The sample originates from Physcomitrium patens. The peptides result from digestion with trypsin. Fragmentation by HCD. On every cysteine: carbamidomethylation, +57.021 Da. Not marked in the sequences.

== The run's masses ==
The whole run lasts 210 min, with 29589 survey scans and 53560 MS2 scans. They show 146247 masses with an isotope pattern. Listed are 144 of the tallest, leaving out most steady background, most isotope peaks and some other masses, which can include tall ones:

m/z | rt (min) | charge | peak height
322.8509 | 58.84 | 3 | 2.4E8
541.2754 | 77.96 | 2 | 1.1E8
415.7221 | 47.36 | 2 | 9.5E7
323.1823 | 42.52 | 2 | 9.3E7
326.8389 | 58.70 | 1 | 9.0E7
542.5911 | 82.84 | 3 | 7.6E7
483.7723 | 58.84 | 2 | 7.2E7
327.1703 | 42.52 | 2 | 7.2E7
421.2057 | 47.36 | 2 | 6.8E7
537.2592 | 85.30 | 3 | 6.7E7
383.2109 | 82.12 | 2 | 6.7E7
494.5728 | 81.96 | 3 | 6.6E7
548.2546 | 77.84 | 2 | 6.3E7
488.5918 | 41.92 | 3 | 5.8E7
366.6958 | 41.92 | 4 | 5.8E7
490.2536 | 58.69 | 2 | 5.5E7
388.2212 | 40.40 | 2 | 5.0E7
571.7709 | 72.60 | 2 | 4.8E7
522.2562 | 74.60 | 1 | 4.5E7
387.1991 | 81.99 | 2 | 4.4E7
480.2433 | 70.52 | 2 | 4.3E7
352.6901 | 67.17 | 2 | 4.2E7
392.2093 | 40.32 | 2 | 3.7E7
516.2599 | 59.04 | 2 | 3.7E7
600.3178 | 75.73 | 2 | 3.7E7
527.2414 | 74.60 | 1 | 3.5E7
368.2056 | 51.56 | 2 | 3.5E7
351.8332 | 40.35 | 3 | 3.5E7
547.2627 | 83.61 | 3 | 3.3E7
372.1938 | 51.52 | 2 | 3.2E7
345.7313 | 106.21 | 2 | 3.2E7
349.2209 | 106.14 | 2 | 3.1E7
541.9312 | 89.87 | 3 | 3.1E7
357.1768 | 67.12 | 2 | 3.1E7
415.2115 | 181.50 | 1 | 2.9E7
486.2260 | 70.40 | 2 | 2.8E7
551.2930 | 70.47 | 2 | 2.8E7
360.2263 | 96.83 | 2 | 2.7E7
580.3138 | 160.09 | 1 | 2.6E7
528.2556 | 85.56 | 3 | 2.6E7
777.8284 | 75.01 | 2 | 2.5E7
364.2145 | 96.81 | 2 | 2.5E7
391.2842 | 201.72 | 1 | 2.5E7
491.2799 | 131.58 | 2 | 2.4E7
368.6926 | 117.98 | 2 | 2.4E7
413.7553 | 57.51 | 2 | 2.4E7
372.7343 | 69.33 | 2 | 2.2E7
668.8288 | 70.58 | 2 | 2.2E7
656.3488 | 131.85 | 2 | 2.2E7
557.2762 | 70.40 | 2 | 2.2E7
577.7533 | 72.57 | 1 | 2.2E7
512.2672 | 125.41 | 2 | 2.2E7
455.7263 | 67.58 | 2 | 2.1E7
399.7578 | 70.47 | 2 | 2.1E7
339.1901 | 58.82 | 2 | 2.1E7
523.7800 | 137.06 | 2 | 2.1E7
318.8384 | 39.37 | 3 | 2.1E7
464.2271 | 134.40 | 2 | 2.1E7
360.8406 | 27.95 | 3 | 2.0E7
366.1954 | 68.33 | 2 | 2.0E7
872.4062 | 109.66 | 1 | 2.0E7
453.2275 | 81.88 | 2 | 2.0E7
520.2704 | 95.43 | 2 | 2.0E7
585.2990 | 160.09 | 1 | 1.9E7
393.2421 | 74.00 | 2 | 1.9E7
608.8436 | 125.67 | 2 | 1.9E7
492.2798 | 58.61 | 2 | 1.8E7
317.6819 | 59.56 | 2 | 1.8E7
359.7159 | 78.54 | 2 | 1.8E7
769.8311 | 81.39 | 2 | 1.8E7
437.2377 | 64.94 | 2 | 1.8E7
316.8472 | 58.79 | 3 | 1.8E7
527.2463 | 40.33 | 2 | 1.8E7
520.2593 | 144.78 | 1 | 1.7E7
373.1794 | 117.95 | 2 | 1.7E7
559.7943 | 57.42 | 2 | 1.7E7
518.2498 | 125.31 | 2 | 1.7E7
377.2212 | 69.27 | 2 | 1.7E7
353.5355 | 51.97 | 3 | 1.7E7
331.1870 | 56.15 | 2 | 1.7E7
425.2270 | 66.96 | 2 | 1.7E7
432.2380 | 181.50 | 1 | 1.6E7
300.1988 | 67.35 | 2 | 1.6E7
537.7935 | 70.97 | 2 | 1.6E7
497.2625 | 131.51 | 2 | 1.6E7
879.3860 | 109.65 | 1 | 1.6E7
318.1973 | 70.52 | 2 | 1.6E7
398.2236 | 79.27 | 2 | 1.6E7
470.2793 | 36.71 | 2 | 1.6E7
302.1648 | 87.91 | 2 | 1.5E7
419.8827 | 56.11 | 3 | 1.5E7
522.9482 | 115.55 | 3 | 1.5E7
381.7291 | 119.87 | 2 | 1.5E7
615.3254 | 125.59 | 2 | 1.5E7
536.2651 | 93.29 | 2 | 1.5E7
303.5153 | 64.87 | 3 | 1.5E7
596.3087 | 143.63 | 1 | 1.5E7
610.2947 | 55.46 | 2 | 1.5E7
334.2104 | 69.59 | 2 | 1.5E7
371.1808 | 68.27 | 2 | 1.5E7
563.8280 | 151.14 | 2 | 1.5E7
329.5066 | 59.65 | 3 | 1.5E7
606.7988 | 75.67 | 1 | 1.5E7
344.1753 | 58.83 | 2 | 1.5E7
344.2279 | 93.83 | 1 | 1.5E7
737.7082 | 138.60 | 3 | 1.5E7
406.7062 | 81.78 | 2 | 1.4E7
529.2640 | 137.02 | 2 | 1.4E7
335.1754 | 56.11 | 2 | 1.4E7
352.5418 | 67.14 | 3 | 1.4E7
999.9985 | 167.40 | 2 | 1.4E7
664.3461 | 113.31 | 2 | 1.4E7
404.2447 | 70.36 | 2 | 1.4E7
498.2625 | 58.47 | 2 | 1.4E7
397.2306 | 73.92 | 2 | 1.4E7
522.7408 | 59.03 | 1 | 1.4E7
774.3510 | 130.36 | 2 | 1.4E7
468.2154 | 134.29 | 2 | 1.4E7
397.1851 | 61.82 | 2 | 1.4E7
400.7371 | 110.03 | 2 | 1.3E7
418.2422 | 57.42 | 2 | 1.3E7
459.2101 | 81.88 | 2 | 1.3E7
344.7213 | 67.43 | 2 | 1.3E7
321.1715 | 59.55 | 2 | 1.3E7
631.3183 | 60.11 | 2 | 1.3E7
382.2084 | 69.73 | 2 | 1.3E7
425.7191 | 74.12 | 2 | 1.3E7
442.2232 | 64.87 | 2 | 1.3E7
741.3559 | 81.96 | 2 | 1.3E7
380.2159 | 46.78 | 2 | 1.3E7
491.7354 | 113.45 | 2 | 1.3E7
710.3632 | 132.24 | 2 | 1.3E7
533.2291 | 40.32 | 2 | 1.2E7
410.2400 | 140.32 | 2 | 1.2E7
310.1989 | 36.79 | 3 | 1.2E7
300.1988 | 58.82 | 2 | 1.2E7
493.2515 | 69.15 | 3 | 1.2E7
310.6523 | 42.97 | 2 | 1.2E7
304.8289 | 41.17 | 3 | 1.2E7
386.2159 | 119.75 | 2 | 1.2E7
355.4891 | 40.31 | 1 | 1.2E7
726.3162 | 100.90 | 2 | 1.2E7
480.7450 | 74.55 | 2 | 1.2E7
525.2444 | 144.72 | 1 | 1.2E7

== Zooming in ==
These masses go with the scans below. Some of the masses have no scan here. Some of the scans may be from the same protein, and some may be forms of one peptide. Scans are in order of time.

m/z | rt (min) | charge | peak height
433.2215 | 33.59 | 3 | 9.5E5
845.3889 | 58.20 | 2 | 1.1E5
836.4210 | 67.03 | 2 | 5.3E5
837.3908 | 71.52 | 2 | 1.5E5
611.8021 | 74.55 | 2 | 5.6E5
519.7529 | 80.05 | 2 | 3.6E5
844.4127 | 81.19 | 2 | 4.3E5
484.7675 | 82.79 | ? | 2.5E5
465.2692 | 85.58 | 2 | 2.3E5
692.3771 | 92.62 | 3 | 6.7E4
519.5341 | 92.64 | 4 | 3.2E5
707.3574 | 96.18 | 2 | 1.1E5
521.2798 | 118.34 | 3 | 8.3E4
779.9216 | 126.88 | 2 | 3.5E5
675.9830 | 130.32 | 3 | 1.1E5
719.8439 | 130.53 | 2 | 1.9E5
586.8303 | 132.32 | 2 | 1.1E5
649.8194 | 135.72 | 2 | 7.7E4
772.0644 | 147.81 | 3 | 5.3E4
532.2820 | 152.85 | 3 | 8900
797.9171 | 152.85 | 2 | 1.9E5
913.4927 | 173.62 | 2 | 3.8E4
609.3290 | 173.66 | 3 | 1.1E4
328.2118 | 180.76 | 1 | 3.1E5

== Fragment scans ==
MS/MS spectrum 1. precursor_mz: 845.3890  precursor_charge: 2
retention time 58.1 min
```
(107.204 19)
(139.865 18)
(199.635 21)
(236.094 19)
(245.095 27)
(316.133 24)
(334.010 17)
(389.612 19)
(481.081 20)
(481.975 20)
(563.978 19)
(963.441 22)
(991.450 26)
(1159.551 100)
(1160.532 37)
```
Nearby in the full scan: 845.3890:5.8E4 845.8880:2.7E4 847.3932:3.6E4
Top hit: M(ox)PASQPAPSSGYGPGNR (0.90)
Labelled peaks:
```
(107.204 19) = ?
(139.865 18) = ?
(199.635 21) = ?
(236.094 19) = ?
(245.095 27) = b2
(316.133 24) = b3
(334.010 17) = ?
(389.612 19) = ?
(481.081 20) = ?
(481.975 20) = ?
(563.978 19) = ?
(963.441 22) = ?
(991.450 26) = y10
(1159.551 100) = y12
(1160.532 37) = ?
```

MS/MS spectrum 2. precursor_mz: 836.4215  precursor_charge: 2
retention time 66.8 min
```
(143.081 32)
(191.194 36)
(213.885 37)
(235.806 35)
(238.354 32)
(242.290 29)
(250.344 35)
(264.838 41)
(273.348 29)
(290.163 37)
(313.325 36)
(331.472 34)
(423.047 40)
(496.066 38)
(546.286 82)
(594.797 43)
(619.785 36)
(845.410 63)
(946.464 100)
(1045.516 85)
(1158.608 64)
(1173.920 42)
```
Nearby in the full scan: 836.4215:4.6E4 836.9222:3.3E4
Top hit: AAADGQLVTGQNPGSSAK (0.90)
Labelled peaks:
```
(143.081 32) = b2
(191.194 36) = ?
(213.885 37) = ?
(235.806 35) = ?
(238.354 32) = ?
(242.290 29) = ?
(250.344 35) = ?
(264.838 41) = ?
(273.348 29) = ?
(290.163 37) = ?
(313.325 36) = ?
(331.472 34) = ?
(423.047 40) = ?
(496.066 38) = ?
(546.286 82) = y6
(594.797 43) = ?
(619.785 36) = ?
(845.410 63) = y9
(946.464 100) = y10
(1045.516 85) = y11
(1158.608 64) = y12
(1173.920 42) = ?
```

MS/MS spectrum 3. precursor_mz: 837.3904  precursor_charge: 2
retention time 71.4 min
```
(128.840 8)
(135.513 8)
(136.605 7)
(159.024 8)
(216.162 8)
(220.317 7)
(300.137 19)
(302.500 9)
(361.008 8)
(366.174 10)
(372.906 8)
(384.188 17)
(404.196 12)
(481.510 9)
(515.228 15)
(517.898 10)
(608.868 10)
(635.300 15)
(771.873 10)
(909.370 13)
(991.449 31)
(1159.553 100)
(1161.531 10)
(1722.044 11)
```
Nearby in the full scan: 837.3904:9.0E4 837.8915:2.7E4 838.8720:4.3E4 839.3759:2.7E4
Relative to scan 1, this peptide measures about 16.00 Da lighter. Shared peaks include that scan's y10 and y12. Moved by the same mass: that scan's b3 to 300.137.
Top hit: MPASQPAPSSGYGPGNR (0.90)
Labelled peaks:
```
(128.840 8) = ?
(135.513 8) = ?
(136.605 7) = ?
(159.024 8) = ?
(216.162 8) = ?
(220.317 7) = ?
(300.137 19) = b3
(302.500 9) = ?
(361.008 8) = ?
(366.174 10) = ?
(372.906 8) = ?
(384.188 17) = int PASQ
(404.196 12) = y8^2+
(481.510 9) = ?
(515.228 15) = b5
(517.898 10) = ?
(608.868 10) = ?
(635.300 15) = y13-18^2+
(771.873 10) = y16^2+
(909.370 13) = ?
(991.449 31) = y10
(1159.553 100) = y12
(1161.531 10) = ?
(1722.044 11) = ?
```

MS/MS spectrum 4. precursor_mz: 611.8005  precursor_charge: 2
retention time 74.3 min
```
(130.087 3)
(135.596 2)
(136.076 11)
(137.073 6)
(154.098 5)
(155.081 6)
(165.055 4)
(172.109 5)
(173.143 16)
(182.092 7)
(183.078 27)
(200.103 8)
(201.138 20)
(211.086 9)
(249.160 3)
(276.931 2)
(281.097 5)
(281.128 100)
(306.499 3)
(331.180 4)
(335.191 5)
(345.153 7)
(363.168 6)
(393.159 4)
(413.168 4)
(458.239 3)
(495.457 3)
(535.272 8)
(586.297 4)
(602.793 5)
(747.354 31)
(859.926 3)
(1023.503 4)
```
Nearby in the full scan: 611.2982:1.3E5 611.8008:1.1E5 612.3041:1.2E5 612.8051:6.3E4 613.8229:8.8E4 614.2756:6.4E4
Top hit: QAYIPDAETSK (0.99)
Labelled peaks:
```
(130.087 3) = y1-17
(135.596 2) = ?
(136.076 11) = Imm-Y
(137.073 6) = ?
(154.098 5) = ?
(155.081 6) = ?
(165.055 4) = ?
(172.109 5) = a2
(173.143 16) = ?
(182.092 7) = b2-18
(183.078 27) = b2-17
(200.103 8) = b2
(201.138 20) = ?
(211.086 9) = ?
(249.160 3) = ?
(276.931 2) = ?
(281.097 5) = ?
(281.128 100) = ?
(306.499 3) = ?
(331.180 4) = ?
(335.191 5) = y3
(345.153 7) = b3-18
(363.168 6) = b3
(393.159 4) = ?
(413.168 4) = int PDAE
(458.239 3) = b4-18
(495.457 3) = ?
(535.272 8) = y5
(586.297 4) = ?
(602.793 5) = precursor-18^2+
(747.354 31) = y7
(859.926 3) = ?
(1023.503 4) = y9
```

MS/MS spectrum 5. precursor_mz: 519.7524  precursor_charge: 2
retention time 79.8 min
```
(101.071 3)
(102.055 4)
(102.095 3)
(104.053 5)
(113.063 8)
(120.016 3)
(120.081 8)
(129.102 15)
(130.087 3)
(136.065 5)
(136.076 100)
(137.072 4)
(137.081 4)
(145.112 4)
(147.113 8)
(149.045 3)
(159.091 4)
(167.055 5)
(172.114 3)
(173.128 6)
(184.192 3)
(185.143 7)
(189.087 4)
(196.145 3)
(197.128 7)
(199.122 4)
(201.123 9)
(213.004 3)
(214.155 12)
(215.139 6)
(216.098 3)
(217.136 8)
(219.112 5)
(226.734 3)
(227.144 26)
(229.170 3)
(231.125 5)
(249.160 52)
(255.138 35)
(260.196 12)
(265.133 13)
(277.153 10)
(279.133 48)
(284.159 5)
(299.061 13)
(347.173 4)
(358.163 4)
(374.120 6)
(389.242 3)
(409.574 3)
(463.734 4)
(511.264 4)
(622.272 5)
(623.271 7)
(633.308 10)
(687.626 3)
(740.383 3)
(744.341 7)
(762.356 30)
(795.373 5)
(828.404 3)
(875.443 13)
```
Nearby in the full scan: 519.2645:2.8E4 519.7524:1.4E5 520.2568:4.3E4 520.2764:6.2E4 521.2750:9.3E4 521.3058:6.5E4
Top hit: YLEDEELK (0.99)
Labelled peaks:
```
(101.071 3) = ?
(102.055 4) = Imm-E
(102.095 3) = ?
(104.053 5) = ?
(113.063 8) = ?
(120.016 3) = ?
(120.081 8) = ?
(129.102 15) = y1-18
(130.087 3) = y1-17
(136.065 5) = ?
(136.076 100) = Imm-Y
(137.072 4) = ?
(137.081 4) = Imm-Y isotope
(145.112 4) = ?
(147.113 8) = y1
(149.045 3) = ?
(159.091 4) = ?
(167.055 5) = ?
(172.114 3) = ?
(173.128 6) = ?
(184.192 3) = ?
(185.143 7) = ?
(189.087 4) = ?
(196.145 3) = ?
(197.128 7) = ?
(199.122 4) = ?
(201.123 9) = ?
(213.004 3) = ?
(214.155 12) = ?
(215.139 6) = ?
(216.098 3) = ?
(217.136 8) = ?
(219.112 5) = ?
(226.734 3) = ?
(227.144 26) = ?
(229.170 3) = ?
(231.125 5) = ?
(249.160 52) = a2
(255.138 35) = ?
(260.196 12) = y2
(265.133 13) = ?
(277.153 10) = b2
(279.133 48) = ?
(284.159 5) = ?
(299.061 13) = ?
(347.173 4) = ?
(358.163 4) = int LED
(374.120 6) = int EDE
(389.242 3) = y3
(409.574 3) = ?
(463.734 4) = ?
(511.264 4) = ?
(622.272 5) = ?
(623.271 7) = ?
(633.308 10) = y5
(687.626 3) = ?
(740.383 3) = ?
(744.341 7) = y6-18
(762.356 30) = y6
(795.373 5) = ?
(828.404 3) = ?
(875.443 13) = y7
```

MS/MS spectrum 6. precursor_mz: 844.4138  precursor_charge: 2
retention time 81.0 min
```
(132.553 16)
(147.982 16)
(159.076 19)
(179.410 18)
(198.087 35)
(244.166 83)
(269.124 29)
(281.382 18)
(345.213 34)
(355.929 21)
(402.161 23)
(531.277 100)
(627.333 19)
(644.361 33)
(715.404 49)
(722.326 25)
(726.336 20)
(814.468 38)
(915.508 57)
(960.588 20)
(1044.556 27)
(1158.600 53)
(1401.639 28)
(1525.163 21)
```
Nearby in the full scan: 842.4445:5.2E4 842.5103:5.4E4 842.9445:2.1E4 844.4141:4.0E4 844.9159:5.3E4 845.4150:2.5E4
Top hit: AGSADQNETVAIGETPK (0.99)
Labelled peaks:
```
(132.553 16) = ?
(147.982 16) = ?
(159.076 19) = int SA
(179.410 18) = ?
(198.087 35) = b3-18
(244.166 83) = y2
(269.124 29) = b4-18
(281.382 18) = ?
(345.213 34) = y3
(355.929 21) = ?
(402.161 23) = b5
(531.277 100) = y5
(627.333 19) = y6-17
(644.361 33) = y6
(715.404 49) = y7
(722.326 25) = ?
(726.336 20) = ?
(814.468 38) = y8
(915.508 57) = y9
(960.588 20) = ?
(1044.556 27) = y10
(1158.600 53) = y11
(1401.639 28) = ?
(1525.163 21) = ?
```

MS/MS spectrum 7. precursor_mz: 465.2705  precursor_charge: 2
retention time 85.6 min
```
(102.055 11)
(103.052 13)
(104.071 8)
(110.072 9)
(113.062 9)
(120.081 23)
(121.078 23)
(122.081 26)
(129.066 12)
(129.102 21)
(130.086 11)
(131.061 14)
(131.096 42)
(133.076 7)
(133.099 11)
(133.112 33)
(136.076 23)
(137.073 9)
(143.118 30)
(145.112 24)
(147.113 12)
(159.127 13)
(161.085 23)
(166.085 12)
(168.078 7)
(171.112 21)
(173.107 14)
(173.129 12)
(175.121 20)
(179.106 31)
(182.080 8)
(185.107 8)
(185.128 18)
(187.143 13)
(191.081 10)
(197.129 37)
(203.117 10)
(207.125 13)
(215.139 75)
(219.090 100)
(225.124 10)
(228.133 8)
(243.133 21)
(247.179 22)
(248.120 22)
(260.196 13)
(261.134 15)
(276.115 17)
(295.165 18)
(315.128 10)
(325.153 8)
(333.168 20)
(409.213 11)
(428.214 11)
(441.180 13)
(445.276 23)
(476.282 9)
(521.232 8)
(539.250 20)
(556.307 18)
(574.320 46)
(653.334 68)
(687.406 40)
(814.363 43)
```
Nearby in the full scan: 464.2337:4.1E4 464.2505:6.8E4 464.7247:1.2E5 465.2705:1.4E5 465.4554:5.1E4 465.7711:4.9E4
Top hit: EIIEANLK (0.99)
Labelled peaks:
```
(102.055 11) = a1
(103.052 13) = ?
(104.071 8) = ?
(110.072 9) = ?
(113.062 9) = ?
(120.081 23) = ?
(121.078 23) = ?
(122.081 26) = ?
(129.066 12) = ?
(129.102 21) = y1-18
(130.086 11) = y1-17
(131.061 14) = ?
(131.096 42) = ?
(133.076 7) = ?
(133.099 11) = ?
(133.112 33) = ?
(136.076 23) = ?
(137.073 9) = ?
(143.118 30) = ?
(145.112 24) = ?
(147.113 12) = y1
(159.127 13) = ?
(161.085 23) = ?
(166.085 12) = ?
(168.078 7) = ?
(171.112 21) = ?
(173.107 14) = ?
(173.129 12) = ?
(175.121 20) = ?
(179.106 31) = ?
(182.080 8) = ?
(185.107 8) = ?
(185.128 18) = ?
(187.143 13) = ?
(191.081 10) = ?
(197.129 37) = ?
(203.117 10) = ?
(207.125 13) = ?
(215.139 75) = a2
(219.090 100) = ?
(225.124 10) = b2-18
(228.133 8) = ?
(243.133 21) = b2
(247.179 22) = ?
(248.120 22) = ?
(260.196 13) = y2
(261.134 15) = ?
(276.115 17) = ?
(295.165 18) = ?
(315.128 10) = int EAN
(325.153 8) = ?
(333.168 20) = ?
(409.213 11) = ?
(428.214 11) = int IEAN
(441.180 13) = ?
(445.276 23) = y4
(476.282 9) = ?
(521.232 8) = ?
(539.250 20) = ?
(556.307 18) = b5
(574.320 46) = y5
(653.334 68) = ?
(687.406 40) = y6
(814.363 43) = ?
```

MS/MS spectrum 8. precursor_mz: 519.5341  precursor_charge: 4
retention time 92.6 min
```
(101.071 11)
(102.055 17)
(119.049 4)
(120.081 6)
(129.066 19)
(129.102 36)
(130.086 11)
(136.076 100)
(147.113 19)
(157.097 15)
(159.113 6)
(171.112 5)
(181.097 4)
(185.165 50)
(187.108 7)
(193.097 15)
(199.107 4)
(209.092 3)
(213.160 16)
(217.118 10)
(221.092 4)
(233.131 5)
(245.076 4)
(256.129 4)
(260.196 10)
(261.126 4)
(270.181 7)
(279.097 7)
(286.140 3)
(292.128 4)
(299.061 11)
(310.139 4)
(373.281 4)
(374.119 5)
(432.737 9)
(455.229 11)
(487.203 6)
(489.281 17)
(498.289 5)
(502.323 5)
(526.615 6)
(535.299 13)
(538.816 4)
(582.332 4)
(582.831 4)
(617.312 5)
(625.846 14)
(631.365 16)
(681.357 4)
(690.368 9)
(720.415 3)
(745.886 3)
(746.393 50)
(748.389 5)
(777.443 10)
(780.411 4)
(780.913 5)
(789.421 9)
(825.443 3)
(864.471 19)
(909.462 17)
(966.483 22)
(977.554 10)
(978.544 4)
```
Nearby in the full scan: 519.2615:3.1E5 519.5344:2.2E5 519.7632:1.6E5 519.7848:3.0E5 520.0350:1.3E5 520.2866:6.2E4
Top hit: VIGVEPTESSVLSGGKPGPHK (0.99)
Labelled peaks:
```
(101.071 11) = ?
(102.055 17) = Imm-E
(119.049 4) = ?
(120.081 6) = ?
(129.066 19) = ?
(129.102 36) = y1-18
(130.086 11) = y1-17
(136.076 100) = ?
(147.113 19) = y1
(157.097 15) = ?
(159.113 6) = ?
(171.112 5) = ?
(181.097 4) = ?
(185.165 50) = a2
(187.108 7) = ?
(193.097 15) = ?
(199.107 4) = ?
(209.092 3) = ?
(213.160 16) = b2
(217.118 10) = ?
(221.092 4) = ?
(233.131 5) = ?
(245.076 4) = ?
(256.129 4) = ?
(260.196 10) = ?
(261.126 4) = ?
(270.181 7) = b3
(279.097 7) = ?
(286.140 3) = int GVE
(292.128 4) = ?
(299.061 11) = ?
(310.139 4) = ?
(373.281 4) = ?
(374.119 5) = ?
(432.737 9) = y9^2+
(455.229 11) = ?
(487.203 6) = ?
(489.281 17) = y10^2+
(498.289 5) = b5
(502.323 5) = ?
(526.615 6) = y16^3+
(535.299 13) = y5
(538.816 4) = y11^2+
(582.332 4) = y12^2+
(582.831 4) = y12^2+ isotope
(617.312 5) = ?
(625.846 14) = y13^2+
(631.365 16) = ?
(681.357 4) = y14-18^2+
(690.368 9) = y14^2+
(720.415 3) = y7
(745.886 3) = ?
(746.393 50) = ?
(748.389 5) = ?
(777.443 10) = y8
(780.411 4) = y16-18^2+
(780.913 5) = y16-17^2+
(789.421 9) = y16^2+
(825.443 3) = b8
(864.471 19) = y9
(909.462 17) = ?
(966.483 22) = ?
(977.554 10) = y10
(978.544 4) = ?
```

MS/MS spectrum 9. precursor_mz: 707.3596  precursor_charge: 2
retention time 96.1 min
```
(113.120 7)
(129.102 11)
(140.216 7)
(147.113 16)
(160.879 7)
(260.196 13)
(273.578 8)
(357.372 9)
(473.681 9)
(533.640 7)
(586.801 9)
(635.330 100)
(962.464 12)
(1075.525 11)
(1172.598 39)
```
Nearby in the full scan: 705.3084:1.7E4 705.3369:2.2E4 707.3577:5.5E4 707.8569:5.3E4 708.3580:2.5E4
Top hit: SGPPLCEEGQVIK (0.90)
Labelled peaks:
```
(113.120 7) = ?
(129.102 11) = y1-18
(140.216 7) = ?
(147.113 16) = y1
(160.879 7) = ?
(260.196 13) = y2
(273.578 8) = ?
(357.372 9) = ?
(473.681 9) = ?
(533.640 7) = ?
(586.801 9) = y10^2+
(635.330 100) = y11^2+
(962.464 12) = y8
(1075.525 11) = y9
(1172.598 39) = y10
```

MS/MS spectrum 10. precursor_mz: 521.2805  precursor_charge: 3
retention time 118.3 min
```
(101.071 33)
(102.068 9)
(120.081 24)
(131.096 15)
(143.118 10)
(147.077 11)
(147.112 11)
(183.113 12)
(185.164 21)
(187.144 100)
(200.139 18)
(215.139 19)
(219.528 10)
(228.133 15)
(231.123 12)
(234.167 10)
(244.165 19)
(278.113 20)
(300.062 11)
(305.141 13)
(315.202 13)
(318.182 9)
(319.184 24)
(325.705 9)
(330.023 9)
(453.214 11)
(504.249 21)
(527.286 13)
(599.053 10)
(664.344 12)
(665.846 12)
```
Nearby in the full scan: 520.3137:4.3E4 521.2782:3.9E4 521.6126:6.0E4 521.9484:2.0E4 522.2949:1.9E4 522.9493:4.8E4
Top hit: TLQVIDLDHPDAPK (0.99)
Labelled peaks:
```
(101.071 33) = Imm-Q
(102.068 9) = ?
(120.081 24) = ?
(131.096 15) = ?
(143.118 10) = ?
(147.077 11) = ?
(147.112 11) = y1
(183.113 12) = ?
(185.164 21) = ?
(187.144 100) = a2
(200.139 18) = int QV-28
(215.139 19) = b2
(219.528 10) = ?
(228.133 15) = int QV
(231.123 12) = ?
(234.167 10) = ?
(244.165 19) = y2
(278.113 20) = ?
(300.062 11) = ?
(305.141 13) = ?
(315.202 13) = y3
(318.182 9) = ?
(319.184 24) = ?
(325.705 9) = ?
(330.023 9) = ?
(453.214 11) = ?
(504.249 21) = y9^2+
(527.286 13) = y5
(599.053 10) = ?
(664.344 12) = y6
(665.846 12) = y12-17^2+
```

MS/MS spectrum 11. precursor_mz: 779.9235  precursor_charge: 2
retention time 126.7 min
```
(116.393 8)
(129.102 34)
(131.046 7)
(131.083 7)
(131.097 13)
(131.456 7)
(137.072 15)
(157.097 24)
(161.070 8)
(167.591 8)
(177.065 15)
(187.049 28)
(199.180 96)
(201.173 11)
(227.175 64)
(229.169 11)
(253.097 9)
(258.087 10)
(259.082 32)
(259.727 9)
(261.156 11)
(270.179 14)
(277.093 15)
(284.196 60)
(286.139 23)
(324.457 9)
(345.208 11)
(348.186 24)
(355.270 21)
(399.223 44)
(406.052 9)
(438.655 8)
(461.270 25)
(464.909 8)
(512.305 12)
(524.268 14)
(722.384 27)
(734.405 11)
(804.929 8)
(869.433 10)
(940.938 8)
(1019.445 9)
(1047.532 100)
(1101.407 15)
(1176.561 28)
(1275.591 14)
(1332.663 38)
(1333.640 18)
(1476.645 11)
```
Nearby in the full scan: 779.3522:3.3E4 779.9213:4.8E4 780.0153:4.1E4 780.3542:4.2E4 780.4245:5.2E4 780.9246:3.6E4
Top hit: IIGVEPSESSVLSGGK (0.99)
Labelled peaks:
```
(116.393 8) = ?
(129.102 34) = y1-18
(131.046 7) = ?
(131.083 7) = ?
(131.097 13) = ?
(131.456 7) = ?
(137.072 15) = ?
(157.097 24) = int GV
(161.070 8) = ?
(167.591 8) = ?
(177.065 15) = ?
(187.049 28) = ?
(199.180 96) = a2
(201.173 11) = ?
(227.175 64) = b2
(229.169 11) = ?
(253.097 9) = ?
(258.087 10) = ?
(259.082 32) = ?
(259.727 9) = ?
(261.156 11) = y3
(270.179 14) = int IGV
(277.093 15) = ?
(284.196 60) = b3
(286.139 23) = int GVE
(324.457 9) = ?
(345.208 11) = ?
(348.186 24) = y4
(355.270 21) = ?
(399.223 44) = int IGVE
(406.052 9) = ?
(438.655 8) = ?
(461.270 25) = y5
(464.909 8) = ?
(512.305 12) = b5
(524.268 14) = y11^2+
(722.384 27) = ?
(734.405 11) = y8
(804.929 8) = ?
(869.433 10) = ?
(940.938 8) = ?
(1019.445 9) = ?
(1047.532 100) = y11
(1101.407 15) = ?
(1176.561 28) = y12
(1275.591 14) = ?
(1332.663 38) = y14
(1333.640 18) = ?
(1476.645 11) = ?
```

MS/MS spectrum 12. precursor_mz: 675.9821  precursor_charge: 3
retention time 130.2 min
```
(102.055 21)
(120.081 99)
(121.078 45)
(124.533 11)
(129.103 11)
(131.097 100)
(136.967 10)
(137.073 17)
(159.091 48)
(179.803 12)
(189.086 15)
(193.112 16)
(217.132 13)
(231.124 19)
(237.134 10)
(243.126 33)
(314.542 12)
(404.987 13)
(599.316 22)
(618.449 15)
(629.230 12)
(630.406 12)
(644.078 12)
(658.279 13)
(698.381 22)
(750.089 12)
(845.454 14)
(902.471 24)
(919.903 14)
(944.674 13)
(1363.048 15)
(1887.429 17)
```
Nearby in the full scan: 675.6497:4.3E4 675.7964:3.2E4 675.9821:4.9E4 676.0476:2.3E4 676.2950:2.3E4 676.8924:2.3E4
Top hit: IPM(ox)DEASFSEGFVTDHVK picked at isotope +1 (0.60)
Labelled peaks:
```
(102.055 21) = Imm-E
(120.081 99) = Imm-F
(121.078 45) = ?
(124.533 11) = ?
(129.103 11) = y1-18
(131.097 100) = ?
(136.967 10) = ?
(137.073 17) = ?
(159.091 48) = ?
(179.803 12) = ?
(189.086 15) = ?
(193.112 16) = ?
(217.132 13) = ?
(231.124 19) = ?
(237.134 10) = ?
(243.126 33) = ?
(314.542 12) = ?
(404.987 13) = ?
(599.316 22) = y5
(618.449 15) = ?
(629.230 12) = ?
(630.406 12) = ?
(644.078 12) = ?
(658.279 13) = ?
(698.381 22) = y6
(750.089 12) = ?
(845.454 14) = y7
(902.471 24) = y8
(919.903 14) = ?
(944.674 13) = ?
(1363.048 15) = ?
(1887.429 17) = ?
```

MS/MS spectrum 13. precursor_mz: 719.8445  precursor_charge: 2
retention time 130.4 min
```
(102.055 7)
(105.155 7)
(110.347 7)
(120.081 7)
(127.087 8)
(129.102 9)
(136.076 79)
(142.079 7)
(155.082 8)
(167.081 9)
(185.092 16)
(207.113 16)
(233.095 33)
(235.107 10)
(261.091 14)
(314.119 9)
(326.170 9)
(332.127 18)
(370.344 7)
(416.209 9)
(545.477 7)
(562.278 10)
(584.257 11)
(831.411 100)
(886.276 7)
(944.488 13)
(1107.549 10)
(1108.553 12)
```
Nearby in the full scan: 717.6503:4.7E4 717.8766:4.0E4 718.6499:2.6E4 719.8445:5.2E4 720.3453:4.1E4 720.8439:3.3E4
Top hit: EMAYIPLDEETK (0.90)
Labelled peaks:
```
(102.055 7) = a1
(105.155 7) = ?
(110.347 7) = ?
(120.081 7) = ?
(127.087 8) = ?
(129.102 9) = y1-18
(136.076 79) = Imm-Y
(142.079 7) = ?
(155.082 8) = ?
(167.081 9) = ?
(185.092 16) = ?
(207.113 16) = int AY-28
(233.095 33) = a2
(235.107 10) = int AY
(261.091 14) = b2
(314.119 9) = b3-18
(326.170 9) = int PLD
(332.127 18) = b3
(370.344 7) = ?
(416.209 9) = y7^2+
(545.477 7) = ?
(562.278 10) = ?
(584.257 11) = int PLDEE
(831.411 100) = y7
(886.276 7) = ?
(944.488 13) = y8
(1107.549 10) = y9
(1108.553 12) = y9 isotope
```

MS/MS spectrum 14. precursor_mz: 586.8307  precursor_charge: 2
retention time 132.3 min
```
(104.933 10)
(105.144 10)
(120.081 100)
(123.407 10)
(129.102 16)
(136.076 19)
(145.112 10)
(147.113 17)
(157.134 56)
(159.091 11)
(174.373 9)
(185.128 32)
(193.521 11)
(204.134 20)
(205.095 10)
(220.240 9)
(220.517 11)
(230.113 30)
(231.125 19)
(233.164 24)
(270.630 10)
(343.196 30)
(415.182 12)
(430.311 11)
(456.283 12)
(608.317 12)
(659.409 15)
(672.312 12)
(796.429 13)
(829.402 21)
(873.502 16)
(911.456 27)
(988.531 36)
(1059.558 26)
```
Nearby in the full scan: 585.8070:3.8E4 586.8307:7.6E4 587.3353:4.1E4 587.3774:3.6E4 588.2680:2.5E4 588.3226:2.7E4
Top hit: IADDVTQLIGK (0.99)
Labelled peaks:
```
(104.933 10) = ?
(105.144 10) = ?
(120.081 100) = ?
(123.407 10) = ?
(129.102 16) = y1-18
(136.076 19) = ?
(145.112 10) = ?
(147.113 17) = y1
(157.134 56) = a2
(159.091 11) = ?
(174.373 9) = ?
(185.128 32) = b2
(193.521 11) = ?
(204.134 20) = y2
(205.095 10) = ?
(220.240 9) = ?
(220.517 11) = ?
(230.113 30) = ?
(231.125 19) = ?
(233.164 24) = ?
(270.630 10) = ?
(343.196 30) = int TQL
(415.182 12) = b4
(430.311 11) = ?
(456.283 12) = int TQLI
(608.317 12) = ?
(659.409 15) = y6
(672.312 12) = ?
(796.429 13) = ?
(829.402 21) = ?
(873.502 16) = y8
(911.456 27) = ?
(988.531 36) = y9
(1059.558 26) = y10
```

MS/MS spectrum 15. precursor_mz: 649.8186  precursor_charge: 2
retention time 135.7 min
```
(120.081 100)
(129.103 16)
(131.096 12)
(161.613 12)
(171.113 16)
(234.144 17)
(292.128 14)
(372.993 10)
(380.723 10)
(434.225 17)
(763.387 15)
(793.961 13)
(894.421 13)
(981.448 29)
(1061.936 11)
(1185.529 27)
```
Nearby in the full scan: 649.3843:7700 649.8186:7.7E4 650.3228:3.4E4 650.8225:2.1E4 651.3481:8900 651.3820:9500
Top hit: IGFSMITDAESK (0.99)
Labelled peaks:
```
(120.081 100) = Imm-F
(129.103 16) = y1-18
(131.096 12) = ?
(161.613 12) = ?
(171.113 16) = b2
(234.144 17) = y2
(292.128 14) = int GFS
(372.993 10) = ?
(380.723 10) = ?
(434.225 17) = y4
(763.387 15) = y7
(793.961 13) = ?
(894.421 13) = y8
(981.448 29) = y9
(1061.936 11) = ?
(1185.529 27) = y11
```

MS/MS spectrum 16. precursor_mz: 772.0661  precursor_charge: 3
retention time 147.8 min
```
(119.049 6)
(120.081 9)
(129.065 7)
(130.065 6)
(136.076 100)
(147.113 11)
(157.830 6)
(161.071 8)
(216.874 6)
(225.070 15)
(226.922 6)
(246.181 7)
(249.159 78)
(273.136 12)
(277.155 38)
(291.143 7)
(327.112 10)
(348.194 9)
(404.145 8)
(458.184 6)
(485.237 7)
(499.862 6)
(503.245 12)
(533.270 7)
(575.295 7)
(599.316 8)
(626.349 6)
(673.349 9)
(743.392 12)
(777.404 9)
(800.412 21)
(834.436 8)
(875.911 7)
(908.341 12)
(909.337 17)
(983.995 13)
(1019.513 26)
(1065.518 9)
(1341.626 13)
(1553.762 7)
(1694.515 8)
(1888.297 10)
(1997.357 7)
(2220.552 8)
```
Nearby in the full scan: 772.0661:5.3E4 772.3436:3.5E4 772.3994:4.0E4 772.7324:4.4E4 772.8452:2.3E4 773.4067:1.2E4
Top hit: YLAANDLLVEFHQPAQEEVK (0.90)
Labelled peaks:
```
(119.049 6) = ?
(120.081 9) = Imm-F
(129.065 7) = ?
(130.065 6) = ?
(136.076 100) = Imm-Y
(147.113 11) = y1
(157.830 6) = ?
(161.071 8) = ?
(216.874 6) = ?
(225.070 15) = ?
(226.922 6) = ?
(246.181 7) = y2
(249.159 78) = a2
(273.136 12) = ?
(277.155 38) = b2
(291.143 7) = ?
(327.112 10) = ?
(348.194 9) = b3
(404.145 8) = ?
(458.184 6) = int AQEE
(485.237 7) = ?
(499.862 6) = ?
(503.245 12) = ?
(533.270 7) = b5
(575.295 7) = ?
(599.316 8) = ?
(626.349 6) = ?
(673.349 9) = ?
(743.392 12) = ?
(777.404 9) = y13^2+
(800.412 21) = y7
(834.436 8) = ?
(875.911 7) = ?
(908.341 12) = ?
(909.337 17) = ?
(983.995 13) = y17^2+
(1019.513 26) = y18^2+
(1065.518 9) = y9
(1341.626 13) = y11
(1553.762 7) = ?
(1694.515 8) = ?
(1888.297 10) = ?
(1997.357 7) = ?
(2220.552 8) = ?
```

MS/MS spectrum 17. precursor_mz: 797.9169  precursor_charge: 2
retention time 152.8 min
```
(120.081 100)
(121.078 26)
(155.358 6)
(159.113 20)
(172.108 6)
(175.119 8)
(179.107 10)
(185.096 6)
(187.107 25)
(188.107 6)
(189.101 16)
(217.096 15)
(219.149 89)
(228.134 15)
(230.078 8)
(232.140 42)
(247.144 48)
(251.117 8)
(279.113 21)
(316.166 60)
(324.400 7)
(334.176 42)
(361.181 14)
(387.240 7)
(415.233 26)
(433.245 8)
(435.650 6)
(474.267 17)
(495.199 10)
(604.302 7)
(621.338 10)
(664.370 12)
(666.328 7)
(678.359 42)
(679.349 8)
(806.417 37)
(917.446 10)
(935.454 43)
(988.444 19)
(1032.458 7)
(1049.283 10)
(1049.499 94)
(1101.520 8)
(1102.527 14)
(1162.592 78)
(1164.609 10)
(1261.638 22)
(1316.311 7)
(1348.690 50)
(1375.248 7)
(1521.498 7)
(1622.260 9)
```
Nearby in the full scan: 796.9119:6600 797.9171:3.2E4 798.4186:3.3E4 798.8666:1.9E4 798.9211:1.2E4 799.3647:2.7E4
Top hit: FVSVLNEQGFLEGR (0.99)
Labelled peaks:
```
(120.081 100) = Imm-F
(121.078 26) = ?
(155.358 6) = ?
(159.113 20) = int VS-28
(172.108 6) = ?
(175.119 8) = y1
(179.107 10) = ?
(185.096 6) = ?
(187.107 25) = int VS
(188.107 6) = ?
(189.101 16) = ?
(217.096 15) = ?
(219.149 89) = a2
(228.134 15) = int LN
(230.078 8) = ?
(232.140 42) = y2
(247.144 48) = b2
(251.117 8) = ?
(279.113 21) = ?
(316.166 60) = b3-18
(324.400 7) = ?
(334.176 42) = b3
(361.181 14) = y3
(387.240 7) = ?
(415.233 26) = b4-18
(433.245 8) = b4
(435.650 6) = ?
(474.267 17) = y4
(495.199 10) = ?
(604.302 7) = y5-17
(621.338 10) = y5
(664.370 12) = ?
(666.328 7) = y12-17^2+
(678.359 42) = y6
(679.349 8) = ?
(806.417 37) = y7
(917.446 10) = y8-18
(935.454 43) = y8
(988.444 19) = ?
(1032.458 7) = y9-17
(1049.283 10) = ?
(1049.499 94) = y9
(1101.520 8) = ?
(1102.527 14) = ?
(1162.592 78) = y10
(1164.609 10) = ?
(1261.638 22) = y11
(1316.311 7) = ?
(1348.690 50) = y12
(1375.248 7) = ?
(1521.498 7) = ?
(1622.260 9) = ?
```

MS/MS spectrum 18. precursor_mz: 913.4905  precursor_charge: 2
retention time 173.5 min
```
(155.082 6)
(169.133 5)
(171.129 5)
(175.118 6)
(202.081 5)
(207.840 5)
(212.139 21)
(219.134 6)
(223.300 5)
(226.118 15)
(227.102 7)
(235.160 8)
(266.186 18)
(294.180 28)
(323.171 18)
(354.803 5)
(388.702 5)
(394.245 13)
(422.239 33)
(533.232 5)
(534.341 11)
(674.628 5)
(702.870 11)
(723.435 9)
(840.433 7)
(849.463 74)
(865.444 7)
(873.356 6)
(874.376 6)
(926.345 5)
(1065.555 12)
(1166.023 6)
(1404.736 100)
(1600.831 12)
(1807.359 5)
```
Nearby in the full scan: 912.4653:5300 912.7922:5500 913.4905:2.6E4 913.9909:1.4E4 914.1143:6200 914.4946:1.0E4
Top hit: AGPPVPELSLSEDFVLR (0.99)
Labelled peaks:
```
(155.082 6) = int GP
(169.133 5) = ?
(171.129 5) = ?
(175.118 6) = y1
(202.081 5) = ?
(207.840 5) = ?
(212.139 21) = ?
(219.134 6) = ?
(223.300 5) = ?
(226.118 15) = b3
(227.102 7) = int PE
(235.160 8) = ?
(266.186 18) = ?
(294.180 28) = int PPV
(323.171 18) = b4
(354.803 5) = ?
(388.702 5) = ?
(394.245 13) = a5
(422.239 33) = b5
(533.232 5) = ?
(534.341 11) = y4
(674.628 5) = ?
(702.870 11) = y12^2+
(723.435 9) = ?
(840.433 7) = ?
(849.463 74) = y15^2+
(865.444 7) = y7
(873.356 6) = ?
(874.376 6) = ?
(926.345 5) = ?
(1065.555 12) = y9
(1166.023 6) = ?
(1404.736 100) = y12
(1600.831 12) = ?
(1807.359 5) = ?
```

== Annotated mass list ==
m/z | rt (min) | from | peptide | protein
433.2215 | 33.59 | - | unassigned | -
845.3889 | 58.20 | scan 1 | M(ox)PASQPAPSSGYGPGNR | Reticulon-like protein (A0A2K1JPG2)
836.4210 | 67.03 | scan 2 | AAADGQLVTGQNPGSSAK | DJ-1/PfpI domain-containing protein (A9RPR5)
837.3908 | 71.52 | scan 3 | MPASQPAPSSGYGPGNR | Reticulon-like protein (A0A2K1JPG2)
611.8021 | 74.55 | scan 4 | QAYIPDAETSK | Uncharacterized protein (A0A2K1KIX7)
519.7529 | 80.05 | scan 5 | YLEDEELK | DJ-1/PfpI domain-containing protein (A9RPR5)
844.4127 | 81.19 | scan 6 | AGSADQNETVAIGETPK | Uncharacterized protein (A0A2K1KIX7)
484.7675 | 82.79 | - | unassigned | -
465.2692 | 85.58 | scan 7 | EIIEANLK | Thioredoxin reductase (A9U311)
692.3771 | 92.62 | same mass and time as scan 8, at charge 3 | VIGVEPTESSVLSGGKPGPHK | a variant or close relative of Cysteine synthase (A0A2K1IZX4)
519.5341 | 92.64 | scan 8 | VIGVEPTESSVLSGGKPGPHK | a variant or close relative of Cysteine synthase (A0A2K1IZX4)
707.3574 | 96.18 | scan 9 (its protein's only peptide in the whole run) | SGPPLCEEGQVIK | Lipoyl-binding domain-containing protein (A9S3B2) (rests on one peptide)
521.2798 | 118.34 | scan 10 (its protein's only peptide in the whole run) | TLQVIDLDHPDAPK | HECT-type E3 ubiquitin transferase (A0A7I4F0P7) (rests on one peptide)
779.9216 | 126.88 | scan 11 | IIGVEPSESSVLSGGK | Cysteine synthase (A0A2K1IZX4)
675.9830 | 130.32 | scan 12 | IPM(ox)DEASFSEGFVTDHVK picked at isotope +1 (uncertain) | DJ-1/PfpI domain-containing protein (A9RPR5), if the peptide is right
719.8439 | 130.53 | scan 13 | EMAYIPLDEETK | ADP,ATP carrier protein (A0A2K1KEY8)
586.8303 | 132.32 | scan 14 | IADDVTQLIGK | Cysteine synthase (A0A2K1IZX4)
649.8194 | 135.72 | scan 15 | IGFSMITDAESK | a variant or close relative of Cysteine synthase (A0A2K1IZX4)
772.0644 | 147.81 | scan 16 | YLAANDLLVEFHQPAQEEVK | Thioredoxin reductase (A9U311)
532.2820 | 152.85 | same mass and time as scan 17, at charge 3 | FVSVLNEQGFLEGR | ADP,ATP carrier protein (A0A2K1KEY8)
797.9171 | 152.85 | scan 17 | FVSVLNEQGFLEGR | ADP,ATP carrier protein (A0A2K1KEY8)
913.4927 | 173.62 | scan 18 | AGPPVPELSLSEDFVLR | Reticulon-like protein (A0A2K1JPG2)
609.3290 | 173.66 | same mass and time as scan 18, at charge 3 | AGPPVPELSLSEDFVLR | Reticulon-like protein (A0A2K1JPG2)
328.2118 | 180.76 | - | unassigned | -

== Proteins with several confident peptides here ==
- Scans 1, 3 and 18: 2 peptides of Reticulon-like protein (LOC112289448, A0A2K1JPG2). These scans cover residues 25-41 and 119-135 of its 244 residues.
- Scans 2 and 5: 2 peptides of DJ-1/PfpI domain-containing protein (LOC112288629, A9RPR5). These scans cover residues 78-85 and 205-222 of its 233 residues. Scan 12 may belong here too.
- Scans 4 and 6: 2 peptides of Uncharacterized protein (LOC112282695, A0A2K1KIX7). These scans cover residues 69-96 of its 142 residues.
- Scans 7 and 16: 2 peptides of Thioredoxin reductase (LOC112276002, A9U311). These scans cover residues 432-451 and 566-573 of its 573 residues.
- Scans 8, 11, 14 and 15: 4 peptides of Cysteine synthase (LOC112295490, A0A2K1IZX4) or of its close relatives.
- Scans 13 and 17: 2 peptides of ADP,ATP carrier protein (LOC112283995, A0A2K1KEY8). These scans cover residues 527-538 and 638-651 of its 711 residues.